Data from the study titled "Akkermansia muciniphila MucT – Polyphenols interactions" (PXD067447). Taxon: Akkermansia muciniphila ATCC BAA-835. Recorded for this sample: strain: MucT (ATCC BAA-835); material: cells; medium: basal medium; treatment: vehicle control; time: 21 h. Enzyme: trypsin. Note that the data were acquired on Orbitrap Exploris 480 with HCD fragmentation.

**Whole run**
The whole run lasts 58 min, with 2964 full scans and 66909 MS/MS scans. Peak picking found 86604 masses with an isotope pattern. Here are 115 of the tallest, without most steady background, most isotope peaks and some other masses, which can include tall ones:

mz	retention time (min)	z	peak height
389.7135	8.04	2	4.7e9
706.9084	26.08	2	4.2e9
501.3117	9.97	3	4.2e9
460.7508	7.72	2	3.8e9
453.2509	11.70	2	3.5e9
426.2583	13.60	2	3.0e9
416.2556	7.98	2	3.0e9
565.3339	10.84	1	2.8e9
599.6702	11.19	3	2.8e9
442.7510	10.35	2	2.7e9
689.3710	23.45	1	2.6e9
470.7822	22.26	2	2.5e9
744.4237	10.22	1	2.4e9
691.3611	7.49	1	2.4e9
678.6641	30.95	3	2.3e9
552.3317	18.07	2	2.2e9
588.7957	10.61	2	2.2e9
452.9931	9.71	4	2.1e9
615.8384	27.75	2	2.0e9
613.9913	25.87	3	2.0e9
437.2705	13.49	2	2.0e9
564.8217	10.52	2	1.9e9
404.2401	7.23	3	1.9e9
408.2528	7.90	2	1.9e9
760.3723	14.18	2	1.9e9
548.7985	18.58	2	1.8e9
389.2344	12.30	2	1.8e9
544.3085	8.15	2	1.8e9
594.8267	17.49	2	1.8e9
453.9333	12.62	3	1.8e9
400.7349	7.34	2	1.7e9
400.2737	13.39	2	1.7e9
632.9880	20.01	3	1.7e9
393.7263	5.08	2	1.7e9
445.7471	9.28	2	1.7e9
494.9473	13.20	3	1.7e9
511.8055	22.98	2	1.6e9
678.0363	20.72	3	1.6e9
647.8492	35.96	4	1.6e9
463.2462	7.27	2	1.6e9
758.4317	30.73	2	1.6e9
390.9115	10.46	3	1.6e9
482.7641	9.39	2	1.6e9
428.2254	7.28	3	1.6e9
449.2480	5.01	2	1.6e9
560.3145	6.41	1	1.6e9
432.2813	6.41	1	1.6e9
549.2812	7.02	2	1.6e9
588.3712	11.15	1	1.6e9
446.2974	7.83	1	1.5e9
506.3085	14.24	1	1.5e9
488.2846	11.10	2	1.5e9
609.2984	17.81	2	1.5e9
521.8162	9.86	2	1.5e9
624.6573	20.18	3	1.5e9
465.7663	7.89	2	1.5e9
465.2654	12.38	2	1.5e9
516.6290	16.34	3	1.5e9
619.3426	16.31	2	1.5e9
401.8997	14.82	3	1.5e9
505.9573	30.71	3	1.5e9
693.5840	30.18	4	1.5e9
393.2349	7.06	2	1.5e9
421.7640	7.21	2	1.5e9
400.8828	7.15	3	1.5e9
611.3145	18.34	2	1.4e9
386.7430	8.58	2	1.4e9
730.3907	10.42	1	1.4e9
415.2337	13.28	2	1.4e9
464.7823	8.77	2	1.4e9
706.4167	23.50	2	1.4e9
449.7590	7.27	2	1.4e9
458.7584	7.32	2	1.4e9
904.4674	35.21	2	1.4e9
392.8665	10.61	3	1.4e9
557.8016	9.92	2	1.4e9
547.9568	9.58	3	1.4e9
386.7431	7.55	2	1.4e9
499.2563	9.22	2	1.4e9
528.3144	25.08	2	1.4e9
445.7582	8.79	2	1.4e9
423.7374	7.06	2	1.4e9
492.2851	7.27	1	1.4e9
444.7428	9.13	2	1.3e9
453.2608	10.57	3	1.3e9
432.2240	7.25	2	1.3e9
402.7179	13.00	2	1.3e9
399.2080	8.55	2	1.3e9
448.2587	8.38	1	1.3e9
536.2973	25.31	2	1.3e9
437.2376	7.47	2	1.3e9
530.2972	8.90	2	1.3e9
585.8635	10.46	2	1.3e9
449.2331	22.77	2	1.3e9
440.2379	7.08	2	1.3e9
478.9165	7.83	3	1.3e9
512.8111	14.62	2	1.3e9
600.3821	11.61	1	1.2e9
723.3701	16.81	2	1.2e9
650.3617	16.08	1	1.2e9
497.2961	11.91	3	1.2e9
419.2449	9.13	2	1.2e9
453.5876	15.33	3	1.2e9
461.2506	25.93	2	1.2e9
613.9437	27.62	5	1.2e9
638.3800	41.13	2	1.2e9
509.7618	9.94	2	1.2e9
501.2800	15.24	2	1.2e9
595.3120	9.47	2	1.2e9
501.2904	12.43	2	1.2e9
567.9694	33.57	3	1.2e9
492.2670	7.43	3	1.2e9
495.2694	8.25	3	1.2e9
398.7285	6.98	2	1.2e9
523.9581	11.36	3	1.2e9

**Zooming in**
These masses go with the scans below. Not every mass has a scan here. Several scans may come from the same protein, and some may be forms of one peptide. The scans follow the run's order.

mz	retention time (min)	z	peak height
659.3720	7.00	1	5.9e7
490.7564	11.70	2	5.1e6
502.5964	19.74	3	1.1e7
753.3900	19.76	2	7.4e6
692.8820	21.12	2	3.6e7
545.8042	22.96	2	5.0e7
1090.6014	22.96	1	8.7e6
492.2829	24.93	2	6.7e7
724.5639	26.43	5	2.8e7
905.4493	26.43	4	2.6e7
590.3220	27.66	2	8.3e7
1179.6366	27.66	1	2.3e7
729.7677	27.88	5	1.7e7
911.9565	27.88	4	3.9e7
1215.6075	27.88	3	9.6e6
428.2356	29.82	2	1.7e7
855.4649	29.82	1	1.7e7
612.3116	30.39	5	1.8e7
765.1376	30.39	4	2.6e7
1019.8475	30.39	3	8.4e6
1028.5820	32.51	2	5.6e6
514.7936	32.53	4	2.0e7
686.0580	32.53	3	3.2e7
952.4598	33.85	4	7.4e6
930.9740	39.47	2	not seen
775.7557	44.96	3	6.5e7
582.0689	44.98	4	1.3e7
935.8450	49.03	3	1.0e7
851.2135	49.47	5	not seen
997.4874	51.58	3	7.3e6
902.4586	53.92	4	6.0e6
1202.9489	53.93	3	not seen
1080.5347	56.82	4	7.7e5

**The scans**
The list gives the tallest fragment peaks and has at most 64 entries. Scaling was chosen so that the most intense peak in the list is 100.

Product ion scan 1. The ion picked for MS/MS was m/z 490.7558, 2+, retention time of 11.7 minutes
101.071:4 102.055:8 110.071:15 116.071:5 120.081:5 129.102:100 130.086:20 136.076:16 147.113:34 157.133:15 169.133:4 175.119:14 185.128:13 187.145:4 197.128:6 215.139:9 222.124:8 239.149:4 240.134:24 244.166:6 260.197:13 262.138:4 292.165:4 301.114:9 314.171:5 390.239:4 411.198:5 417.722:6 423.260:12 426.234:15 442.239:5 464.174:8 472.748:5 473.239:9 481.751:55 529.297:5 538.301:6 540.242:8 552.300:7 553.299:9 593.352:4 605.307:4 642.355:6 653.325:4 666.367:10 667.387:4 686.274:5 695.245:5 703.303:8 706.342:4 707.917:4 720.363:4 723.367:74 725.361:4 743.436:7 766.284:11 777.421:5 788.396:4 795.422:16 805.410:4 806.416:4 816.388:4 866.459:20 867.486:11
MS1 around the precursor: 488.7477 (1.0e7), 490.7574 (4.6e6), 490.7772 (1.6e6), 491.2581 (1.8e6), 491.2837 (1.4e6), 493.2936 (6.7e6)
Shortlist:
1. EKGNEYLK [firm, 99%]
Protein: Cycloartenol synthase-like protein (Amuc_0525, B2UNZ3)
Fragment assignments:
147.113 y1
260.197 y2
423.260 y3
552.300 y4
723.367 y6
426.234 y7++
129.102 y1-H2O
130.086 y1-NH3
706.342 y6-NH3
417.722 y7-NH3++
240.134 b2-H2O
411.198 b4-H2O
540.242 b5-H2O
703.303 b6-H2O
816.388 b7-H2O
102.055 a1
481.751 precursor-H2O++
301.114 internal GNE
464.174 internal GNEY
136.076 imm(Y)

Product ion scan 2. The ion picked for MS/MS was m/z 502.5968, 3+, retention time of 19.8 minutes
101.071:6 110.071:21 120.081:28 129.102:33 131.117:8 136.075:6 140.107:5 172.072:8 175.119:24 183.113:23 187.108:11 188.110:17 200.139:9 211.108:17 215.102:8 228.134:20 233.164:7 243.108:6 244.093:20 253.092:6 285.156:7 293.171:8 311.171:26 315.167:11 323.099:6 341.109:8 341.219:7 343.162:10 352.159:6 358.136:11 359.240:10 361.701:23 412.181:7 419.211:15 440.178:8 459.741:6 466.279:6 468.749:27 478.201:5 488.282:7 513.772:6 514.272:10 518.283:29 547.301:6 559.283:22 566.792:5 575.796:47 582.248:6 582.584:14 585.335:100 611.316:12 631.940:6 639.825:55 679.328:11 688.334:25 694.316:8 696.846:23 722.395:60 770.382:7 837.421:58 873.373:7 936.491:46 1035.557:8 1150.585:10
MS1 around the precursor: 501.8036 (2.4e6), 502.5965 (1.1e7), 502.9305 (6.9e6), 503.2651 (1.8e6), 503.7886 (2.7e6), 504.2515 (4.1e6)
Shortlist:
1. LNGADVVDHPELAR [firm, 99%]
Protein: ABC transporter related (Amuc_1168, B2URA8)
Fragment assignments:
175.119 y1
359.240 y3
488.282 y4
585.335 y5
293.171 y5++
722.395 y6
361.701 y6++
837.421 y7
419.211 y7++
936.491 y8
468.749 y8++
1035.557 y9
518.283 y9++
1150.585 y10
575.796 y10++
611.316 y11++
639.825 y12++
696.846 y13++
228.134 b2
285.156 b3
459.741 y8-H2O++
566.792 y10-H2O++
688.334 y13-NH3++
211.108 b2-NH3
200.139 a2
172.072 internal NG
187.108 internal DV-CO
215.102 internal DV
243.108 internal NGA
244.093 internal GAD
253.092 internal DH
343.162 internal GADV
352.159 internal VDH
358.136 internal NGAD
110.071 imm(H)

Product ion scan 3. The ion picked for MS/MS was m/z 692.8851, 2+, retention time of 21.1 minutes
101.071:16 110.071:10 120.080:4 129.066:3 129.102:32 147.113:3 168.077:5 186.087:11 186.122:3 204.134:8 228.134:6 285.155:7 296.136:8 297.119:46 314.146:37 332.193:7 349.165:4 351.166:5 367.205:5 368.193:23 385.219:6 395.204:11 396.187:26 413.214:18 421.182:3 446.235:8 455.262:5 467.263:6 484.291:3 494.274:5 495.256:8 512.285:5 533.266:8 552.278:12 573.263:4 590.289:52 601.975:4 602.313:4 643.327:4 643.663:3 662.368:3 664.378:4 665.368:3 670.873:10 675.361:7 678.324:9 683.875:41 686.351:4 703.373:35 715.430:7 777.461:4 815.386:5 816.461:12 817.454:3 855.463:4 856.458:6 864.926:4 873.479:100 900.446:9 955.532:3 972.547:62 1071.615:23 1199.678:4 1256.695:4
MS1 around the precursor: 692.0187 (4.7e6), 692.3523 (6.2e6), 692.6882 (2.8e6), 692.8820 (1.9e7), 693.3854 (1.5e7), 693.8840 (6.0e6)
Shortlist:
1. QGQVVGLIGSNGAGK [firm, 99%]
Protein: ABC transporter related (Amuc_1168, B2URA8)
Fragment assignments:
147.113 y1
204.134 y2
332.193 y4
446.235 y5
533.266 y6
590.289 y7
703.373 y8
816.461 y9
873.479 y10
972.547 y11
1071.615 y12
1199.678 y13
1256.695 y14
186.087 b2
314.146 b3
413.214 b4
512.285 b5
129.102 y1-H2O
186.122 y2-H2O
573.263 y7-NH3
686.351 y8-NH3
855.463 y10-H2O
856.458 y10-NH3
168.077 b2-H2O
296.136 b3-H2O
297.119 b3-NH3
395.204 b4-H2O
396.187 b4-NH3
494.274 b5-H2O
495.256 b5-NH3
552.278 b6-NH3
664.378 b7-H2O
665.368 b7-NH3
777.461 b8-H2O
101.071 a1
385.219 a4
484.291 a5
683.875 precursor-H2O++
129.066 internal GA
228.134 internal QV
285.155 internal GQV

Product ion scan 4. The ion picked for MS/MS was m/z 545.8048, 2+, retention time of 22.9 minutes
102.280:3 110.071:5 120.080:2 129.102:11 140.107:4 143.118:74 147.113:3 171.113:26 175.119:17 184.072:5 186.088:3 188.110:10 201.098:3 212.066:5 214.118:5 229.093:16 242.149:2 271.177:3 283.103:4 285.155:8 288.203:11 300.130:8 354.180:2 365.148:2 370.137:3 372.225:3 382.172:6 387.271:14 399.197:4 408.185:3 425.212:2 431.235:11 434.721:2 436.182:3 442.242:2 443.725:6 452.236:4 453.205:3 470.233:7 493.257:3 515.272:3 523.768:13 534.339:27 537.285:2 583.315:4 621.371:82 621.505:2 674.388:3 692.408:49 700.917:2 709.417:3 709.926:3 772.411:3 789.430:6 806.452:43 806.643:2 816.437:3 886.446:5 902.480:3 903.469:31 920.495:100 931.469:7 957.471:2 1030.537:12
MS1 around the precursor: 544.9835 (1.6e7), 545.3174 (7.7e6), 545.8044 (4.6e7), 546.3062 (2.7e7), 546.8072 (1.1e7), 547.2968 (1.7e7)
Shortlist:
1. AVNNASFVIR [firm, 99%]
Protein: ABC transporter related (Amuc_1168, B2URA8)
Fragment assignments:
175.119 y1
288.203 y2
387.271 y3
534.339 y4
621.371 y5
692.408 y6
806.452 y7
920.495 y8
171.113 b2
285.155 b3
399.197 b4
470.233 b5
271.177 y2-NH3
789.430 y7-NH3
902.480 y8-H2O
903.469 y8-NH3
452.236 y8-NH3++
382.172 b4-NH3
453.205 b5-NH3
143.118 a2
442.242 a5
537.285 precursor-NH3++
186.088 internal NA
201.098 internal NN-CO
214.118 internal VN
229.093 internal NN
300.130 internal NNA
120.080 imm(F)

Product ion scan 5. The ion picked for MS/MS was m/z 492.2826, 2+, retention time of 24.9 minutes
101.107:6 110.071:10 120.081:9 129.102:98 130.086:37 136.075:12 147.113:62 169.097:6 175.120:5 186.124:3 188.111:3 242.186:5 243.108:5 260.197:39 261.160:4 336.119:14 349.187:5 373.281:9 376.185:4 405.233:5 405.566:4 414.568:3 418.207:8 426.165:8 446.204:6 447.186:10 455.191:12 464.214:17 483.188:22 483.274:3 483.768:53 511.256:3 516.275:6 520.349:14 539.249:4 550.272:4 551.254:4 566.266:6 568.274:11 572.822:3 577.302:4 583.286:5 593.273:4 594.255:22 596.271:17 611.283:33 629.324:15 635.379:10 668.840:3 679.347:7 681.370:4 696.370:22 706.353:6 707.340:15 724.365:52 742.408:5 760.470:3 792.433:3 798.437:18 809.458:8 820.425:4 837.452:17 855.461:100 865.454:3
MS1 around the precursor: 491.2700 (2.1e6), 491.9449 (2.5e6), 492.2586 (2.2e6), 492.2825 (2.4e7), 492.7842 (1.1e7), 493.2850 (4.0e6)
Shortlist:
1. KGYDFILK [firm, 99%]
Protein: Cycloartenol synthase-like protein (Amuc_0525, B2UNZ3)
Fragment assignments:
147.113 y1
260.197 y2
373.281 y3
520.349 y4
635.379 y5
798.437 y6
855.461 y7
186.124 b2
349.187 b3
464.214 b4
611.283 b5
724.365 b6
837.452 b7
129.102 y1-H2O
130.086 y1-NH3
242.186 y2-H2O
169.097 b2-NH3
446.204 b4-H2O
447.186 b4-NH3
593.273 b5-H2O
594.255 b5-NH3
706.353 b6-H2O
707.340 b6-NH3
820.425 b7-NH3
101.107 a1
583.286 a5
696.370 a6
809.458 a7
483.274 precursor-H2O++
483.768 precursor-NH3++
261.160 internal FI
336.119 internal GYD
376.185 internal DFI
426.165 internal YDF
483.188 internal GYDF
539.249 internal YDFI
120.081 imm(F)
136.075 imm(Y)

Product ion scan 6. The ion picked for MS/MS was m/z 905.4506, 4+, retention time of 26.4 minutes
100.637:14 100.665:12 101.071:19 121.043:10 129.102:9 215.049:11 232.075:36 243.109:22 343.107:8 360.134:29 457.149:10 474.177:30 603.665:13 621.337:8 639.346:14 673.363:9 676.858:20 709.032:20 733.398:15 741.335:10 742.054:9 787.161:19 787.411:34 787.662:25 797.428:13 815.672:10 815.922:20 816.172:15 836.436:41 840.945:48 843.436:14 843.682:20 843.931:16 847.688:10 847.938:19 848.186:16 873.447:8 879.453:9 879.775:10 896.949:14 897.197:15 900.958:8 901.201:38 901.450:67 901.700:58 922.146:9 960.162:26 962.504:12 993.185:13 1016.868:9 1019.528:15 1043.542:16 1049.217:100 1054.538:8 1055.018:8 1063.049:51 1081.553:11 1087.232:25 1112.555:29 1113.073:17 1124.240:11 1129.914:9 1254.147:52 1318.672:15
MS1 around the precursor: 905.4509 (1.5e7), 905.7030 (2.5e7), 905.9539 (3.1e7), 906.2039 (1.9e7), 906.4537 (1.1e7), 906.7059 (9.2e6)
Shortlist:
1. CQQNPAVNKEPWVSNDKSQLGGFVYRPGVSSAR [firm, 99%]
Protein: Cycloartenol synthase-like protein (Amuc_0525, B2UNZ3)
Fragment assignments:
673.363 y7
676.858 y13++
733.398 y14++
797.428 y15++
840.945 y16++
603.665 y17+++
962.504 y18++
1019.528 y19++
1063.049 y20++
709.032 y20+++
742.054 y21+++
1254.147 y23++
836.436 y23+++
1318.672 y24++
879.453 y24+++
922.146 y25+++
960.162 y26+++
993.185 y27+++
1016.868 y28+++
1049.217 y29+++
1087.232 y30+++
815.672 y30++++
1129.914 y31+++
847.688 y31++++
232.075 b2
360.134 b3
474.177 b4
741.335 b7
639.346 y12-H2O++
1054.538 y20-NH3++
215.049 b2-NH3
343.107 b3-NH3
457.149 b4-NH3
900.958 precursor-H2O++++
901.201 precursor-NH3++++
243.109 internal QN
101.071 imm(Q)
815.922 y30++++ isotope
816.172 y30++++ 2nd isotope
847.938 y31++++ isotope
848.186 y31++++ 2nd isotope
901.450 precursor-NH3++++ isotope
901.700 precursor-NH3++++ 2nd isotope

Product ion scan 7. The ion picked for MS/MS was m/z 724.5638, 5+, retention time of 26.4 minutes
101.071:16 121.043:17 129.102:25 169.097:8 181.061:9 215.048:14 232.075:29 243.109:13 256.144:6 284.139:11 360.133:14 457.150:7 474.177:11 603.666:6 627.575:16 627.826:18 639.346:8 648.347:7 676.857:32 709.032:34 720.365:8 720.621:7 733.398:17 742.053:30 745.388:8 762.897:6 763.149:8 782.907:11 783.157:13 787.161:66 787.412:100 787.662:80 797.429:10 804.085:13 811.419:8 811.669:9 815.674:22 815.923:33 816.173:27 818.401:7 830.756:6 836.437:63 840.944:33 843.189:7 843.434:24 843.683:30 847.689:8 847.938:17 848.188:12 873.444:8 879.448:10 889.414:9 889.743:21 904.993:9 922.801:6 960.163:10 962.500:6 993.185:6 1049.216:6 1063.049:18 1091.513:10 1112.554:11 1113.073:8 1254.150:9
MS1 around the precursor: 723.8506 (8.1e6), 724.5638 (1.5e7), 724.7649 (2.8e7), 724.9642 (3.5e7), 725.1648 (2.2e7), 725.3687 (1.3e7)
The same neutral mass as scan 6, in a different charge state and at about the same time. Shared peaks include that scan's y20+++, y21+++, y23++, y23+++, y24+++, y26+++, y27+++ and y29+++.
Shortlist:
1. CQQNPAVNKEPWVSNDKSQLGGFVYRPGVSSAR [firm, 99%]
Protein: Cycloartenol synthase-like protein (Amuc_0525, B2UNZ3)
Fragment assignments:
648.347 y12++
676.857 y13++
733.398 y14++
797.429 y15++
840.944 y16++
904.993 y17++
603.666 y17+++
962.500 y18++
1063.049 y20++
709.032 y20+++
742.053 y21+++
804.085 y22+++
1254.150 y23++
836.437 y23+++
879.448 y24+++
960.163 y26+++
993.185 y27+++
1049.216 y29+++
232.075 b2
360.133 b3
474.177 b4
639.346 y12-H2O++
215.048 b2-NH3
457.150 b4-NH3
101.071 imm(Q)

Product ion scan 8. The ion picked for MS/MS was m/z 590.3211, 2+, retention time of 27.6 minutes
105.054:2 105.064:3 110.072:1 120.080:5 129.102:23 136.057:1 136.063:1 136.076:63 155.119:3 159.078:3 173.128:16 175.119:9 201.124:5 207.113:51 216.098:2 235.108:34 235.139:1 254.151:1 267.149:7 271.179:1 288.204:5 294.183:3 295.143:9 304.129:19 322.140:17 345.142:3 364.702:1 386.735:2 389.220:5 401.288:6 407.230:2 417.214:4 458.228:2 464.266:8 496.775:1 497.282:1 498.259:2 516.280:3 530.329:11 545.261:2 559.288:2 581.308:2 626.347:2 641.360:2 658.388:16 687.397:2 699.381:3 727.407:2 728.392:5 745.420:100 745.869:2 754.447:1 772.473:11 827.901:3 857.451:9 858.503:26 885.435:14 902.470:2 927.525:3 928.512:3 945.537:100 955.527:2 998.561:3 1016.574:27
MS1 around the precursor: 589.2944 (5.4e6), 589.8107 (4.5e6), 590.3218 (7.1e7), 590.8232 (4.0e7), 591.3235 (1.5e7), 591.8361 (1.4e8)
Shortlist:
1. YASISQEILR [firm, 99%]
Protein: Cycloartenol synthase-like protein (Amuc_0525, B2UNZ3)
Fragment assignments:
175.119 y1
288.204 y2
401.288 y3
530.329 y4
658.388 y5
745.420 y6
858.503 y7
945.537 y8
1016.574 y9
235.108 b2
322.140 b3
271.179 y2-NH3
641.360 y5-NH3
727.407 y6-H2O
728.392 y6-NH3
364.702 y6-NH3++
927.525 y8-H2O
928.512 y8-NH3
464.266 y8-H2O++
998.561 y9-H2O
304.129 b3-H2O
417.214 b4-H2O
207.113 a2
159.078 internal AS
173.128 internal SI-CO
201.124 internal SI
216.098 internal SQ
345.142 internal SQE
458.228 internal ISQE
136.076 imm(Y)

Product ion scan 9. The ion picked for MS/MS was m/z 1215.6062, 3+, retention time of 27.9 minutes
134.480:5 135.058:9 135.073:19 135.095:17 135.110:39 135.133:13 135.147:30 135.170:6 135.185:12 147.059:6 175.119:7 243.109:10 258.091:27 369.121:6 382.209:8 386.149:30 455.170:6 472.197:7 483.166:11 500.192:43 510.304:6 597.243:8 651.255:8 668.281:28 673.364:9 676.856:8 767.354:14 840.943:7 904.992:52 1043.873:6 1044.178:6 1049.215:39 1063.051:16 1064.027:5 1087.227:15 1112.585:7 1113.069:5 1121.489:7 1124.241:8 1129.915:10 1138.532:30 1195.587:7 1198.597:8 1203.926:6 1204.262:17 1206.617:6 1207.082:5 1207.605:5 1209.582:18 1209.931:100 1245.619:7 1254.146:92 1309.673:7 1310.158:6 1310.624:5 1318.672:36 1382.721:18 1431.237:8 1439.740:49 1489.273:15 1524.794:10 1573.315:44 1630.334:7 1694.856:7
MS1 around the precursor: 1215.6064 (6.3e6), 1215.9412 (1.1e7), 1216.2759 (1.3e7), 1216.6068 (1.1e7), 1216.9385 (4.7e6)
Against scan 7, the neutral mass is about 26.01 Da heavier. Shared peaks include that scan's y13++, y16++, y17++, y20++ and y23++. Shifted by that mass: that scan's b2 to 258.091, b3 to 386.149, b4 to 500.192.
Shortlist:
1. (+26)-CQQNPAVNKEPWVSNDKSQLGGFVYRPGVSSAR [good, 85%]
Protein: Cycloartenol synthase-like protein (Amuc_0525, B2UNZ3)
Fragment assignments:
175.119 y1
673.364 y7
676.856 y13++
840.943 y16++
904.992 y17++
1063.051 y20++
1112.585 y21++
1254.146 y23++
1318.672 y24++
1382.721 y25++
1439.740 y26++
1489.273 y27++
1524.794 y28++
1573.315 y29++
1630.334 y30++
1087.227 y30+++
1129.915 y31+++
258.091 b2
386.149 b3
500.192 b4
597.243 b5
668.281 b6
767.354 b7
1138.532 b10
1245.619 y23-NH3++
1309.673 y24-H2O++
1310.158 y24-NH3++
1431.237 y26-NH3++
369.121 b3-NH3
483.166 b4-NH3
651.255 b6-NH3
1121.489 b10-NH3
472.197 a4
1209.931 precursor-NH3+++
243.109 internal QN
382.209 internal NPAV
510.304 internal PAVNK

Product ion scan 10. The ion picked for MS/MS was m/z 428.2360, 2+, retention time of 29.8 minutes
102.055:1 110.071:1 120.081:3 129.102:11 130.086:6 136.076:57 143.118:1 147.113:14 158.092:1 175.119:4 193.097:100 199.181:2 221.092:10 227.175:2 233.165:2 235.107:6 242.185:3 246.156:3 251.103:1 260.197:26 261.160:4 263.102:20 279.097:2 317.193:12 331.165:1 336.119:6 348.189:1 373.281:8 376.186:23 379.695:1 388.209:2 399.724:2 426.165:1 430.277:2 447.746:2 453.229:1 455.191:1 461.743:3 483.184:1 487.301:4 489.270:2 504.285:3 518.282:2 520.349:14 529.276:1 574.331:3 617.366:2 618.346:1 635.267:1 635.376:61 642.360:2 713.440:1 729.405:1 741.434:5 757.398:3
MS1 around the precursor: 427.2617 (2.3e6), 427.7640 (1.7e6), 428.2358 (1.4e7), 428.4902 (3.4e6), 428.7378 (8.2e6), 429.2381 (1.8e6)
Compared with scan 5, the neutral mass is about 128.09 Da lighter. Shared peaks include that scan's y1, y2, y3, y4 and y5. Moved by the same mass: that scan's b3 to 221.092 (b2 here), b4 to 336.119 (b3 here), b5 to 483.184 (b4 here).
Shortlist:
1. GYDFILK [firm, 99%]
Protein: Cycloartenol synthase-like protein (Amuc_0525, B2UNZ3)
Fragment assignments:
147.113 y1
260.197 y2
373.281 y3
520.349 y4
635.376 y5
399.724 y6++
221.092 b2
336.119 b3
483.184 b4
129.102 y1-H2O
130.086 y1-NH3
242.185 y2-H2O
617.366 y5-H2O
618.346 y5-NH3
193.097 a2
455.191 a4
199.181 internal IL-CO
227.175 internal IL
233.165 internal FI-CO
235.107 internal DF-CO
251.103 internal YD-CO
261.160 internal FI
263.102 internal DF
279.097 internal YD
376.186 internal DFI
426.165 internal YDF
489.270 internal DFIL
120.081 imm(F)
136.076 imm(Y)

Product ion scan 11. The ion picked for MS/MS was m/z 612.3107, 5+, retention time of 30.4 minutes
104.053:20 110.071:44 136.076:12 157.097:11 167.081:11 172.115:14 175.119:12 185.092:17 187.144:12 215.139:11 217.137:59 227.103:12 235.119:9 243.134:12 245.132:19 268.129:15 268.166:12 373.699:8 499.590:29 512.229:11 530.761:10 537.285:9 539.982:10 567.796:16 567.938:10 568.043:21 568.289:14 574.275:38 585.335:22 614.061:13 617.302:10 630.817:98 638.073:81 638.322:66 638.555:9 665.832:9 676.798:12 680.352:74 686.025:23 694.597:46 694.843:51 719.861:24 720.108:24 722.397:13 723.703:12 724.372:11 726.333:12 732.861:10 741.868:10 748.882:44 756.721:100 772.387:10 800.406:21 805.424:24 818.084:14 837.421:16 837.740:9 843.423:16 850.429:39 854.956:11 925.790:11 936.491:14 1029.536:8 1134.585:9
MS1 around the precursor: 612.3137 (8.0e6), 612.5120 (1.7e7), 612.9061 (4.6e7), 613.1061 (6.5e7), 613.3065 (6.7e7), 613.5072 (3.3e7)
Compared with scan 2, the neutral mass is about 1551.75 Da heavier. Recurring here: that scan's y1, y5, y6, y7 and y8.
Shortlist:
1. MLATLEMPDSGHIRLNGADVVDHPELAR [good, 90%]
Protein: ABC transporter related (Amuc_1168, B2URA8)
Fragment assignments:
175.119 y1
585.335 y5
722.397 y6
837.421 y7
936.491 y8
686.025 y19+++
724.372 y20+++
1134.585 y21++
756.721 y21+++
800.406 y22+++
843.423 y23+++
245.132 b2
630.817 y12-H2O++
217.137 a2
104.053 imm(M)
110.071 imm(H)

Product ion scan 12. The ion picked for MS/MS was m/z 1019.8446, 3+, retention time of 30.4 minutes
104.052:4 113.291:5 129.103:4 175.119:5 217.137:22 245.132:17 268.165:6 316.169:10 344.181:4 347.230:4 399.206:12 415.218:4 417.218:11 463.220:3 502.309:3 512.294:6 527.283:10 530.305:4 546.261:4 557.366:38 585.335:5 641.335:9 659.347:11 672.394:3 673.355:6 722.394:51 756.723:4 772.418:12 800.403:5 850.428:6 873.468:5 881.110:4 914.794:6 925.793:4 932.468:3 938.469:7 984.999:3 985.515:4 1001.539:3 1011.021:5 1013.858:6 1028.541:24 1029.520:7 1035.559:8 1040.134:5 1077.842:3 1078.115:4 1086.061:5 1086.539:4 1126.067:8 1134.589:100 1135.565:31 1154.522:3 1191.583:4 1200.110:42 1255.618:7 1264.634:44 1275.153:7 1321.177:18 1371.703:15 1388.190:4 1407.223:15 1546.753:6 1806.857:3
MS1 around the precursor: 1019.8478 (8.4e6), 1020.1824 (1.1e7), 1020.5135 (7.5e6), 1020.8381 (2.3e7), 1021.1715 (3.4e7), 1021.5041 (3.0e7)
Same neutral mass as scan 11, at another charge and at about the same time. Recurring here: that scan's b2, y1, y5, y6 and y21++.
Shortlist:
1. MLATLEMPDSGHIRLNGADVVDHPELAR [good, 90%]
Protein: ABC transporter related (Amuc_1168, B2URA8)
Fragment assignments:
175.119 y1
585.335 y5
722.394 y6
1035.559 y9
1028.541 y19++
1086.061 y20++
1134.589 y21++
1200.110 y22++
1264.634 y23++
1321.177 y24++
1371.703 y25++
914.794 y25+++
1407.223 y26++
245.132 b2
316.169 b3
417.218 b4
530.305 b5
659.347 b6
1126.067 y21-NH3++
1191.583 y22-NH3++
1255.618 y23-H2O++
399.206 b4-H2O
512.294 b5-H2O
641.335 b6-H2O
217.137 a2
502.309 a5
1013.858 precursor-H2O+++
344.181 internal TLE
415.218 internal ATLE
104.052 imm(M)

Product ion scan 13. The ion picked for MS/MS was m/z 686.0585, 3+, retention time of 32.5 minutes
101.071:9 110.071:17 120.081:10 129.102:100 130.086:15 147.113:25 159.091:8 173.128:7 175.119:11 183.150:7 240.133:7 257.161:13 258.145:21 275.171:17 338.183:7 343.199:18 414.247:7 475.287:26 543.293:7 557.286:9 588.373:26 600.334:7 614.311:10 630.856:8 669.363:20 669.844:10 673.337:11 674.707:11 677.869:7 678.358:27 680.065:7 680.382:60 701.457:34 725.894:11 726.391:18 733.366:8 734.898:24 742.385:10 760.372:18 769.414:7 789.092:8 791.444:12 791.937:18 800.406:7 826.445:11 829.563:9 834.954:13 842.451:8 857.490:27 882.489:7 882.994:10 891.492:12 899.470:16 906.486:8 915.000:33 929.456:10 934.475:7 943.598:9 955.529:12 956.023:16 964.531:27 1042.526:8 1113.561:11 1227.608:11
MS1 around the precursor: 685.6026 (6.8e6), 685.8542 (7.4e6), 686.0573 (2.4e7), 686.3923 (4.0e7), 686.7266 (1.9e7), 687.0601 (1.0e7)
Shortlist:
1. KVDWRDELANKLISIQK [firm, 99%]
Protein: Cycloartenol synthase-like protein (Amuc_0525, B2UNZ3)
Fragment assignments:
147.113 y1
275.171 y2
475.287 y4
588.373 y5
701.457 y6
829.563 y7
943.598 y8
857.490 y14++
915.000 y15++
964.531 y16++
343.199 b3
800.406 b6
929.456 b7
1042.526 b8
1113.561 b9
557.286 b9++
1227.608 b10
614.311 b10++
678.358 b11++
734.898 b12++
791.444 b13++
834.954 b14++
891.492 b15++
955.529 b16++
129.102 y1-H2O
130.086 y1-NH3
257.161 y2-H2O
258.145 y2-NH3
906.486 y15-NH3++
956.023 y16-NH3++
669.363 b11-H2O++
669.844 b11-NH3++
725.894 b12-H2O++
726.391 b12-NH3++
826.445 b14-NH3++
882.489 b15-H2O++
882.994 b15-NH3++
680.065 precursor-H2O+++
680.382 precursor-NH3+++
101.071 imm(Q)
159.091 imm(W)

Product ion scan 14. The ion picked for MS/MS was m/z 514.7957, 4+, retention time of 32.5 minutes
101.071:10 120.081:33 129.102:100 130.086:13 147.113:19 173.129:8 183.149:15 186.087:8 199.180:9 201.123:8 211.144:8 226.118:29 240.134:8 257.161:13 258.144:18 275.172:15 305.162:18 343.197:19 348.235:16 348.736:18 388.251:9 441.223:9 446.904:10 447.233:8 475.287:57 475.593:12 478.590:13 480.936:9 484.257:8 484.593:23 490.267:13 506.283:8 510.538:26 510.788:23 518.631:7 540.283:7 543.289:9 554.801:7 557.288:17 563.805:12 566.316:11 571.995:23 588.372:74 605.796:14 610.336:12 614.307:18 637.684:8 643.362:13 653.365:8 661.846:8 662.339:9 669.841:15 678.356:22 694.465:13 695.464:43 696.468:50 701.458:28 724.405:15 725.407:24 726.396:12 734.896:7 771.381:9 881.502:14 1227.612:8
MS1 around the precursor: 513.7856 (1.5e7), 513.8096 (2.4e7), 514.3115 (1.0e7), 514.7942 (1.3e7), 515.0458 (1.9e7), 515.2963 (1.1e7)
The same neutral mass as scan 13, in a different charge state and at about the same time. The peaks in common include that scan's b10++, b11++, b12++, y1, y2, y4, y5 and y6.
Shortlist:
1. KVDWRDELANKLISIQK [firm, 99%]
Protein: Cycloartenol synthase-like protein (Amuc_0525, B2UNZ3)
Fragment assignments:
147.113 y1
275.172 y2
388.251 y3
475.287 y4
588.372 y5
701.458 y6
571.995 y14+++
610.336 y15+++
643.362 y16+++
343.197 b3
557.288 b9++
1227.612 b10
614.307 b10++
678.356 b11++
734.896 b12++
490.267 b12+++
129.102 y1-H2O
130.086 y1-NH3
257.161 y2-H2O
258.144 y2-NH3
211.144 b2-NH3
605.796 b10-NH3++
669.841 b11-NH3++
510.538 precursor-NH3++++
173.129 internal IS-CO
186.087 internal AN
201.123 internal IS
101.071 imm(Q)
510.788 precursor-NH3++++ isotope

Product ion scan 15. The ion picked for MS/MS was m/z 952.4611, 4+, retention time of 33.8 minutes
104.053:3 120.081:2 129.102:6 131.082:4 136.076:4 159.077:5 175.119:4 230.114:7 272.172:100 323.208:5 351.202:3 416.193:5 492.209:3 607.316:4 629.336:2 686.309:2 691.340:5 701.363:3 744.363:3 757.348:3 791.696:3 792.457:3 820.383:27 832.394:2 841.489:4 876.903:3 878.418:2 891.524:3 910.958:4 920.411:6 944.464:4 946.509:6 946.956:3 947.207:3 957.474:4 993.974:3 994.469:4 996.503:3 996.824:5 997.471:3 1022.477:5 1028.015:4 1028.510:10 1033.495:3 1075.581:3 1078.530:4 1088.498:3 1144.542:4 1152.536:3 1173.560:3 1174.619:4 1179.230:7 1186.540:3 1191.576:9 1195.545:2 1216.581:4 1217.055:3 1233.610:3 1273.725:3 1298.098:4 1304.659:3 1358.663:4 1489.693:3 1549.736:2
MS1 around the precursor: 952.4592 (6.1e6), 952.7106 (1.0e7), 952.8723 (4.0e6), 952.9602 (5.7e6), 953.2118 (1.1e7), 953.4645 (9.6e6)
Shortlist:
1. SAAFDKAEPPKAYGSMTYAGMQSLIYANVDKNDPR [firm, 99%]
Protein: Cycloartenol synthase-like protein (Amuc_0525, B2UNZ3)
Fragment assignments:
175.119 y1
272.172 y2
629.336 y5
744.363 y6
957.474 y8
1028.510 y9
1191.576 y10
1304.659 y11
910.958 y16++
1078.530 y19++
159.077 b2
230.114 b3
492.209 b5
691.340 b7
820.383 b8
607.316 b12++
993.974 b19++
1022.477 b20++
1195.545 b23++
1179.230 b33+++
1173.560 y10-H2O
1549.736 y28-H2O++
997.471 b10-NH3
1358.663 b13-H2O
1186.540 b23-H2O++
131.082 a2
323.208 internal PPK
104.053 imm(M)
120.081 imm(F)
136.076 imm(Y)
994.469 b19++ isotope

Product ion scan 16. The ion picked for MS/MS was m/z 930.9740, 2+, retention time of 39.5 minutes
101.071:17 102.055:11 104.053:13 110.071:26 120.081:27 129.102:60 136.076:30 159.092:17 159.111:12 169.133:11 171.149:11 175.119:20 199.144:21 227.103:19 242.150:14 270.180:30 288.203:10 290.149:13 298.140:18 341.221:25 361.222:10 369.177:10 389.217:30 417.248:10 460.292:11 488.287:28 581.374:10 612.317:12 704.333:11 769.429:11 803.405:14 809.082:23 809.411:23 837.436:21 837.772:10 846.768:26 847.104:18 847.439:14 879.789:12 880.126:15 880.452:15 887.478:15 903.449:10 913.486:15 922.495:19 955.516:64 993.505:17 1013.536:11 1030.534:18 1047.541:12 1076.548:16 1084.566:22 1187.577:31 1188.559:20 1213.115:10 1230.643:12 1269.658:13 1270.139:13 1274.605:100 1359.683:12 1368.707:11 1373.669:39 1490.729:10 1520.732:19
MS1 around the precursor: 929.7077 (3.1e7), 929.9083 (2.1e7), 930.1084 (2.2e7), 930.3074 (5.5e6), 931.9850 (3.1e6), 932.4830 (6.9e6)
Shortlist:
1. VVAAFVSCEPEAVAAELR [good, 90%]
Protein: ABC transporter related (Amuc_1168, B2URA8)
Fragment assignments:
175.119 y1
288.203 y2
417.248 y3
955.516 y9
1084.566 y10
1187.577 y11
1274.605 y12
1520.732 y14
199.144 b2
270.180 b3
341.221 b4
488.287 b5
1373.669 b14
171.149 a2
460.292 a5
242.150 internal VAA
290.149 internal AAF
298.140 internal PEA
389.217 internal VAAF
102.055 imm(E)
120.081 imm(F)

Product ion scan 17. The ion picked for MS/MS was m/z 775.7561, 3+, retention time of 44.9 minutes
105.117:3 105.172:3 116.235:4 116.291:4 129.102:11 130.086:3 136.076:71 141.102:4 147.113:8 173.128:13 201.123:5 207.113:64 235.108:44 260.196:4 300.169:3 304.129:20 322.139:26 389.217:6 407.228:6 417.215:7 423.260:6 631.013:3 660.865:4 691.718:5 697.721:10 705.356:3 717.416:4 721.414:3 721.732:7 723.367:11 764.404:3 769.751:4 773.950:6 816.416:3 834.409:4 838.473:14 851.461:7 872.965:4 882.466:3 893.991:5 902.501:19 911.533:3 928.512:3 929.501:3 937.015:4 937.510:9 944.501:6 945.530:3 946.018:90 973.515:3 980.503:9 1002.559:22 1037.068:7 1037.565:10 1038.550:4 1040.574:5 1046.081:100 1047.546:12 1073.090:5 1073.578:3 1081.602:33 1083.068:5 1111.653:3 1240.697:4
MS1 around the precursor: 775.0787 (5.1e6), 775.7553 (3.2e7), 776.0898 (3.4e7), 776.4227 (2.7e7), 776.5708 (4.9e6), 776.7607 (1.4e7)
Against scan 1, the neutral mass is about 1344.75 Da heavier. The peaks in common include that scan's y1, y2, y3 and y6.
Shortlist:
1. YASISQEILRAIEKGNEYLK [firm, 99%]
Protein: Cycloartenol synthase-like protein (Amuc_0525, B2UNZ3)
Fragment assignments:
147.113 y1
260.196 y2
423.260 y3
723.367 y6
851.461 y7
980.503 y8
660.865 y11++
773.950 y13++
838.473 y14++
902.501 y15++
946.018 y16++
1002.559 y17++
1046.081 y18++
697.721 y18+++
1081.602 y19++
235.108 b2
322.139 b3
129.102 y1-H2O
130.086 y1-NH3
705.356 y6-H2O
893.991 y15-NH3++
937.015 y16-H2O++
937.510 y16-NH3++
1037.068 y18-H2O++
1037.565 y18-NH3++
1073.090 y19-NH3++
304.129 b3-H2O
417.215 b4-H2O
207.113 a2
769.751 precursor-H2O+++
173.128 internal SI-CO
201.123 internal SI
300.169 internal KGN
136.076 imm(Y)

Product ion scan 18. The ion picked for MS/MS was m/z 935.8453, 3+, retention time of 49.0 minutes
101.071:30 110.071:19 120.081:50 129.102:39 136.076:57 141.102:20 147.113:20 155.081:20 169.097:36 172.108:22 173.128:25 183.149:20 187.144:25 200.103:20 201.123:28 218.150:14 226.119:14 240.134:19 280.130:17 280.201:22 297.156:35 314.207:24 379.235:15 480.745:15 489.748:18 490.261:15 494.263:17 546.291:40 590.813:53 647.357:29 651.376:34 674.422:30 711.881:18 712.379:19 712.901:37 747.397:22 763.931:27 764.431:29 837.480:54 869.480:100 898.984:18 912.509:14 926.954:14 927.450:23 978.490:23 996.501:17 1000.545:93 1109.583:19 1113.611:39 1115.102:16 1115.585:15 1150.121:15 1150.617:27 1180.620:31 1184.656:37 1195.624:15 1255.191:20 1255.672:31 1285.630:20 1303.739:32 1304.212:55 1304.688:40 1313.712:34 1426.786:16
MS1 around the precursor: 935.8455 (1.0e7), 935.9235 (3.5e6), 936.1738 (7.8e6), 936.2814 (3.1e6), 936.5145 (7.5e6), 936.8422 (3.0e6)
Shortlist:
1. QAPPIADLSNTSLALEAIYYSQKLAK [good, 90%]
Protein: Cycloartenol synthase-like protein (Amuc_0525, B2UNZ3)
Fragment assignments:
147.113 y1
218.150 y2
674.422 y6
837.480 y7
1000.545 y8
1113.611 y9
1184.656 y10
1313.712 y11
1426.786 y12
1150.121 y21++
1255.191 y23++
200.103 b2
297.156 b3
129.102 y1-H2O
201.123 y2-NH3
314.207 y3-NH3
280.130 b3-NH3
490.261 b5-NH3
101.071 a1
172.108 a2
379.235 internal APPI
494.263 internal PPIAD
136.076 imm(Y)
1150.617 y21++ isotope

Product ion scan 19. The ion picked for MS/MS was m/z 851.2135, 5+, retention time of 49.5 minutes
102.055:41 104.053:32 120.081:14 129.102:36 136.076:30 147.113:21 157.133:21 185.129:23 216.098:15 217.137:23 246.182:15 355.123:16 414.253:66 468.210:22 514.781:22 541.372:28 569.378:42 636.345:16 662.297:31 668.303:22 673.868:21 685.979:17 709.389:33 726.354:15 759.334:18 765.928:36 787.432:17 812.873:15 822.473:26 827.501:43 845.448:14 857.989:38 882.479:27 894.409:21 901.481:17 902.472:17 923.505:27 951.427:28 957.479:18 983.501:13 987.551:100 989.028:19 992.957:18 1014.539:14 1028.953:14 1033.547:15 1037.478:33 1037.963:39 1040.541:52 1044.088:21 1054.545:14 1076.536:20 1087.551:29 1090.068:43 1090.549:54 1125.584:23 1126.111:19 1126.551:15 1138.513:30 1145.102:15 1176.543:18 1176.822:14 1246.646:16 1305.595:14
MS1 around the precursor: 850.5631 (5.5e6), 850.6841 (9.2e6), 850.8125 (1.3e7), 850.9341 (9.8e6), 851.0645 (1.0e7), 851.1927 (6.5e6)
Shortlist:
1. SQKEDGSIFNRGMSSYNTAVCMMALLAANKEEYAPAILK [good, 90%]
Protein: Cycloartenol synthase-like protein (Amuc_0525, B2UNZ3)
Fragment assignments:
147.113 y1
541.372 y5
1033.547 y9
673.868 y12++
709.389 y13++
765.928 y14++
822.473 y15++
857.989 y16++
923.505 y17++
989.028 y18++
1040.541 y19++
1090.068 y20++
1125.584 y21++
1087.551 y30+++
216.098 b2
812.873 b15++
894.409 b16++
951.427 b17++
668.303 b18+++
1037.478 b19++
1138.513 b21++
759.334 b21+++
129.102 y1-H2O
992.957 b18-H2O++
1028.953 b19-NH3++
157.133 internal AL-CO
185.129 internal AL
102.055 imm(E)
104.053 imm(M)
120.081 imm(F)
136.076 imm(Y)

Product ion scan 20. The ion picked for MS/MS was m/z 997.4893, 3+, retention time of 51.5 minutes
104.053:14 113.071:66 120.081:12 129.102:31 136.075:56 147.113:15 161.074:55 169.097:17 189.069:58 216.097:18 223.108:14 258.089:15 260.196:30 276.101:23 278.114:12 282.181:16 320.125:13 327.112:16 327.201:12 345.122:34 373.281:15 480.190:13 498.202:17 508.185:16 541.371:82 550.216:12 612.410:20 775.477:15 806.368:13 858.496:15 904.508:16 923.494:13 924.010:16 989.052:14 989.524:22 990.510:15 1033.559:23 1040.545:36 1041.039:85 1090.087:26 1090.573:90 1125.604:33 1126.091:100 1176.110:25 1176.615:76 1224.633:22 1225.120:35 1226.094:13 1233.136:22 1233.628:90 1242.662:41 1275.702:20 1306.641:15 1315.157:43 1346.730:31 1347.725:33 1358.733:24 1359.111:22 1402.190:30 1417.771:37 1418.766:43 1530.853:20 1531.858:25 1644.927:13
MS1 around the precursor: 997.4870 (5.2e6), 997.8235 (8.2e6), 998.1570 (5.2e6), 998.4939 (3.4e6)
Relative to scan 19, this peptide measures about 1261.59 Da lighter. Recurring here: scan 19's y1, y5, y9, y19++, y20++ and y21++.
Shortlist:
1. GMSSYNTAVCMMALLAANKEEYAPAILK [firm, 99%]
Protein: Cycloartenol synthase-like protein (Amuc_0525, B2UNZ3)
Fragment assignments:
147.113 y1
260.196 y2
373.281 y3
541.371 y5
612.410 y6
775.477 y7
904.508 y8
1033.559 y9
1275.702 y11
1346.730 y12
1417.771 y13
1530.853 y14
1040.545 y19++
1090.087 y20++
1125.604 y21++
1176.110 y22++
1233.136 y23++
189.069 b2
276.101 b3
129.102 y1-H2O
1224.633 y23-NH3++
258.089 b3-H2O
345.122 b4-H2O
508.185 b5-H2O
161.074 a2
169.097 internal AP
216.097 internal NT
278.114 internal YN
282.181 internal PAI
104.053 imm(M)
136.075 imm(Y)
1041.039 y19++ isotope
1347.725 y12 isotope
1418.766 y13 isotope
1531.858 y14 isotope

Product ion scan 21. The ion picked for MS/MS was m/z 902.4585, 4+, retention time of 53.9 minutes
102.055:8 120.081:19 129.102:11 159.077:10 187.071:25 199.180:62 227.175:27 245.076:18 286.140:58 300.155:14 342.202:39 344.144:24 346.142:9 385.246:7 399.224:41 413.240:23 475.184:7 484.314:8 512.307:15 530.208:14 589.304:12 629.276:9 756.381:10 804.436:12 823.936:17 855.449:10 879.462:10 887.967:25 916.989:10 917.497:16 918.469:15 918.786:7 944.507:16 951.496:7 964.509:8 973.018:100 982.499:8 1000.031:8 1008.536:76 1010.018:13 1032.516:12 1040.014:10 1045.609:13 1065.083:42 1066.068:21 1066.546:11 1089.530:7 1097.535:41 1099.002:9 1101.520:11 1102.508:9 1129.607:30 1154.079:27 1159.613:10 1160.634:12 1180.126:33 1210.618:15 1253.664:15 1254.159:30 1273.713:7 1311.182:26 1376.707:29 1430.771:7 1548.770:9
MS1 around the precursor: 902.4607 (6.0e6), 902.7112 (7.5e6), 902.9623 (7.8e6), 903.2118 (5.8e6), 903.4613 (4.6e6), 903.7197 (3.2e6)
Shortlist:
1. LLDAVDEVMDFTELAGLQNQMIDKLSKGQTQR [firm, 99%]
Protein: ABC transporter related (Amuc_1168, B2URA8)
Fragment assignments:
589.304 y5
804.436 y7
1045.609 y9
1160.634 y10
1273.713 y11
823.936 y14++
887.967 y15++
944.507 y16++
973.018 y17++
1008.536 y18++
1065.083 y19++
1129.607 y20++
1180.126 y21++
1253.664 y22++
1311.182 y23++
1376.707 y24++
1032.516 y27+++
227.175 b2
342.202 b3
413.240 b4
512.307 b5
756.381 b7
855.449 b8
1101.520 b10
879.462 y15-NH3++
964.509 y17-NH3++
1000.031 y18-NH3++
199.180 a2
385.246 a4
484.314 a5
159.077 internal DA-CO
187.071 internal DA
245.076 internal DE
286.140 internal DAV
300.155 internal LDA
344.144 internal VDE
346.142 internal VMD
399.224 internal LDAV
475.184 internal DEVM
102.055 imm(E)
120.081 imm(F)
1254.159 y22++ isotope

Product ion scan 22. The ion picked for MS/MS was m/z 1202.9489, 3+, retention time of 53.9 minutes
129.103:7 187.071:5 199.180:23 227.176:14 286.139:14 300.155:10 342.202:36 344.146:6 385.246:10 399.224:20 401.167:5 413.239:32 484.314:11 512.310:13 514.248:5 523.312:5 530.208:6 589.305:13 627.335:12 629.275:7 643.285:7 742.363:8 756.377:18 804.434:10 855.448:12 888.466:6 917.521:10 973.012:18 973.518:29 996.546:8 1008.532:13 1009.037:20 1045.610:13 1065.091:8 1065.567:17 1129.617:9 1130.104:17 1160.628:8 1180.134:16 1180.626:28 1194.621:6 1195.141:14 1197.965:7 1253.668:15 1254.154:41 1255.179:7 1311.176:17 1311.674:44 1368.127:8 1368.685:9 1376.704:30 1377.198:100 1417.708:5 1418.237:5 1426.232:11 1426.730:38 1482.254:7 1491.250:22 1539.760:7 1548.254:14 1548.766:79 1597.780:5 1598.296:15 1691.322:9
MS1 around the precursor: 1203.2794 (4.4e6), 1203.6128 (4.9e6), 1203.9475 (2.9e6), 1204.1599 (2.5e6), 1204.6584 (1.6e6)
Same neutral mass as scan 21, in a different charge state and at about the same time. The peaks in common include that scan's y17++, y18++, y19++, y20++, y21++, y22++, y23++ and y24++.
Shortlist:
1. LLDAVDEVMDFTELAGLQNQMIDKLSKGQTQR [firm, 99%]
Protein: ABC transporter related (Amuc_1168, B2URA8)
Fragment assignments:
589.305 y5
804.434 y7
917.521 y8
1045.610 y9
523.312 y9++
1160.628 y10
973.012 y17++
1008.532 y18++
1065.091 y19++
1129.617 y20++
1180.134 y21++
1253.668 y22++
1311.176 y23++
1376.704 y24++
1426.232 y25++
1548.254 y27++
1597.780 y28++
227.176 b2
342.202 b3
413.239 b4
512.310 b5
627.335 b6
756.377 b7
855.448 b8
1417.708 y25-NH3++
1482.254 y26-NH3++
1539.760 y27-NH3++
199.180 a2
385.246 a4
484.314 a5
286.139 internal DAV
300.155 internal LDA
344.146 internal VDE
399.224 internal LDAV
401.167 internal DAVD
973.518 y17++ isotope
1009.037 y18++ isotope
1180.626 y21++ isotope
1311.674 y23++ isotope

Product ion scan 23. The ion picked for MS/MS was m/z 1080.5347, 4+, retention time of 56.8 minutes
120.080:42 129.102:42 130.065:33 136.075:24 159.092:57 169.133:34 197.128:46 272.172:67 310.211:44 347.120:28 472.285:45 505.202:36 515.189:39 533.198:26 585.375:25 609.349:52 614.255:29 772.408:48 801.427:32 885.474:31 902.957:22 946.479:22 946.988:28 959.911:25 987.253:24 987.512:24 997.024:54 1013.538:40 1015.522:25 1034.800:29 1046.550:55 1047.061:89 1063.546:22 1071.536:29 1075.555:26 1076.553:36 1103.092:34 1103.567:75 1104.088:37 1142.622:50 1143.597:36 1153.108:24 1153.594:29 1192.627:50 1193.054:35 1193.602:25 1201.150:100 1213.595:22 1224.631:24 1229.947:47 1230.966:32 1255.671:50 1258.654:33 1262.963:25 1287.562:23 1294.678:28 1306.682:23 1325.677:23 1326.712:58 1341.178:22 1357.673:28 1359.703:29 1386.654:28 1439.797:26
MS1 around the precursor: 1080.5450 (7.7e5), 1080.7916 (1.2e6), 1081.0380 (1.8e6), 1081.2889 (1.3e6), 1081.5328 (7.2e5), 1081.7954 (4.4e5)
Shortlist:
1. SDGSWVNTNNRWWEADPVLVTSYCVLALEQLYHSIPR [firm, 99%]
Protein: Cycloartenol synthase-like protein (Amuc_0525, B2UNZ3)
Fragment assignments:
272.172 y2
472.285 y4
609.349 y5
772.408 y6
1013.538 y8
1255.671 y10
1326.712 y11
1439.797 y12
902.957 y15++
946.479 y16++
997.024 y17++
1046.550 y18++
1103.092 y19++
1201.150 y21++
1258.654 y22++
1229.947 y31+++
1262.963 y32+++
347.120 b4
533.198 b5
959.911 b16++
1143.597 y20-H2O++
1192.627 y21-NH3++
515.189 b5-H2O
614.255 b6-H2O
505.202 a5
169.133 internal PV-CO
197.128 internal PV
310.211 internal PVL
136.075 imm(Y)
159.092 imm(W)
946.988 y16++ isotope
1047.061 y18++ isotope

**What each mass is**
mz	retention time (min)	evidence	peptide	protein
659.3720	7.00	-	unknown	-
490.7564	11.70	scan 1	EKGNEYLK	Cycloartenol synthase-like protein (B2UNZ3)
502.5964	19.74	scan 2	LNGADVVDHPELAR	ABC transporter related (B2URA8)
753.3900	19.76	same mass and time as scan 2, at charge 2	LNGADVVDHPELAR	ABC transporter related (B2URA8)
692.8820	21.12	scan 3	QGQVVGLIGSNGAGK	ABC transporter related (B2URA8)
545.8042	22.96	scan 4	AVNNASFVIR	ABC transporter related (B2URA8)
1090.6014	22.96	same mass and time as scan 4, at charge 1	AVNNASFVIR	ABC transporter related (B2URA8)
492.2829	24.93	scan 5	KGYDFILK	Cycloartenol synthase-like protein (B2UNZ3)
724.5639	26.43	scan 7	CQQNPAVNKEPWVSNDKSQLGGFVYRPGVSSAR	Cycloartenol synthase-like protein (B2UNZ3)
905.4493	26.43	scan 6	CQQNPAVNKEPWVSNDKSQLGGFVYRPGVSSAR	Cycloartenol synthase-like protein (B2UNZ3)
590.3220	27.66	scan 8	YASISQEILR	Cycloartenol synthase-like protein (B2UNZ3)
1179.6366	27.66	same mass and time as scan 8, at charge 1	YASISQEILR	Cycloartenol synthase-like protein (B2UNZ3)
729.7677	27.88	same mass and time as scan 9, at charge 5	(+26)-CQQNPAVNKEPWVSNDKSQLGGFVYRPGVSSAR	Cycloartenol synthase-like protein (B2UNZ3)
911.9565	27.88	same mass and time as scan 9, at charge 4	(+26)-CQQNPAVNKEPWVSNDKSQLGGFVYRPGVSSAR	Cycloartenol synthase-like protein (B2UNZ3)
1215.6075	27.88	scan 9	(+26)-CQQNPAVNKEPWVSNDKSQLGGFVYRPGVSSAR	Cycloartenol synthase-like protein (B2UNZ3)
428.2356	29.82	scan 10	GYDFILK	Cycloartenol synthase-like protein (B2UNZ3)
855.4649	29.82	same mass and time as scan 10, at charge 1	GYDFILK	Cycloartenol synthase-like protein (B2UNZ3)
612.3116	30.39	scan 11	MLATLEMPDSGHIRLNGADVVDHPELAR	ABC transporter related (B2URA8)
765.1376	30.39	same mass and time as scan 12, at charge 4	MLATLEMPDSGHIRLNGADVVDHPELAR	ABC transporter related (B2URA8)
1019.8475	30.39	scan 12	MLATLEMPDSGHIRLNGADVVDHPELAR	ABC transporter related (B2URA8)
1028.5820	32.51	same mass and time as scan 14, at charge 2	KVDWRDELANKLISIQK	Cycloartenol synthase-like protein (B2UNZ3)
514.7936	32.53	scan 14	KVDWRDELANKLISIQK	Cycloartenol synthase-like protein (B2UNZ3)
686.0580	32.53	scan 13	KVDWRDELANKLISIQK	Cycloartenol synthase-like protein (B2UNZ3)
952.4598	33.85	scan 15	SAAFDKAEPPKAYGSMTYAGMQSLIYANVDKNDPR	Cycloartenol synthase-like protein (B2UNZ3)
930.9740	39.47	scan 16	VVAAFVSCEPEAVAAELR	ABC transporter related (B2URA8)
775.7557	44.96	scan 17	YASISQEILRAIEKGNEYLK	Cycloartenol synthase-like protein (B2UNZ3)
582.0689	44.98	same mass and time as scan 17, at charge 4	YASISQEILRAIEKGNEYLK	Cycloartenol synthase-like protein (B2UNZ3)
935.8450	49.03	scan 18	QAPPIADLSNTSLALEAIYYSQKLAK	Cycloartenol synthase-like protein (B2UNZ3)
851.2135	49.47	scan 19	SQKEDGSIFNRGMSSYNTAVCMMALLAANKEEYAPAILK	Cycloartenol synthase-like protein (B2UNZ3)
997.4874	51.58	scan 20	GMSSYNTAVCMMALLAANKEEYAPAILK	Cycloartenol synthase-like protein (B2UNZ3)
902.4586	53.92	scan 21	LLDAVDEVMDFTELAGLQNQMIDKLSKGQTQR	ABC transporter related (B2URA8)
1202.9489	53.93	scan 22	LLDAVDEVMDFTELAGLQNQMIDKLSKGQTQR	ABC transporter related (B2URA8)
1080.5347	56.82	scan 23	SDGSWVNTNNRWWEADPVLVTSYCVLALEQLYHSIPR	Cycloartenol synthase-like protein (B2UNZ3)

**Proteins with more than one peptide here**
- Scans 1, 5, 6, 7, 8, 9, 10, 13, 14, 15, 17, 18, 19, 20 and 23: 12 peptides of Cycloartenol synthase-like protein (Amuc_0525, B2UNZ3). These scans cover residues 36-55, 97-143, 171-196, 218-250, 254-288 and 339-392 of its 392 residues.
- Scans 2, 3, 4, 11, 12, 16, 21 and 22: 6 peptides of ABC transporter related (Amuc_1168, B2URA8). These scans cover residues 21-45, 51-78, 114-145 and 267-284 of its 335 residues.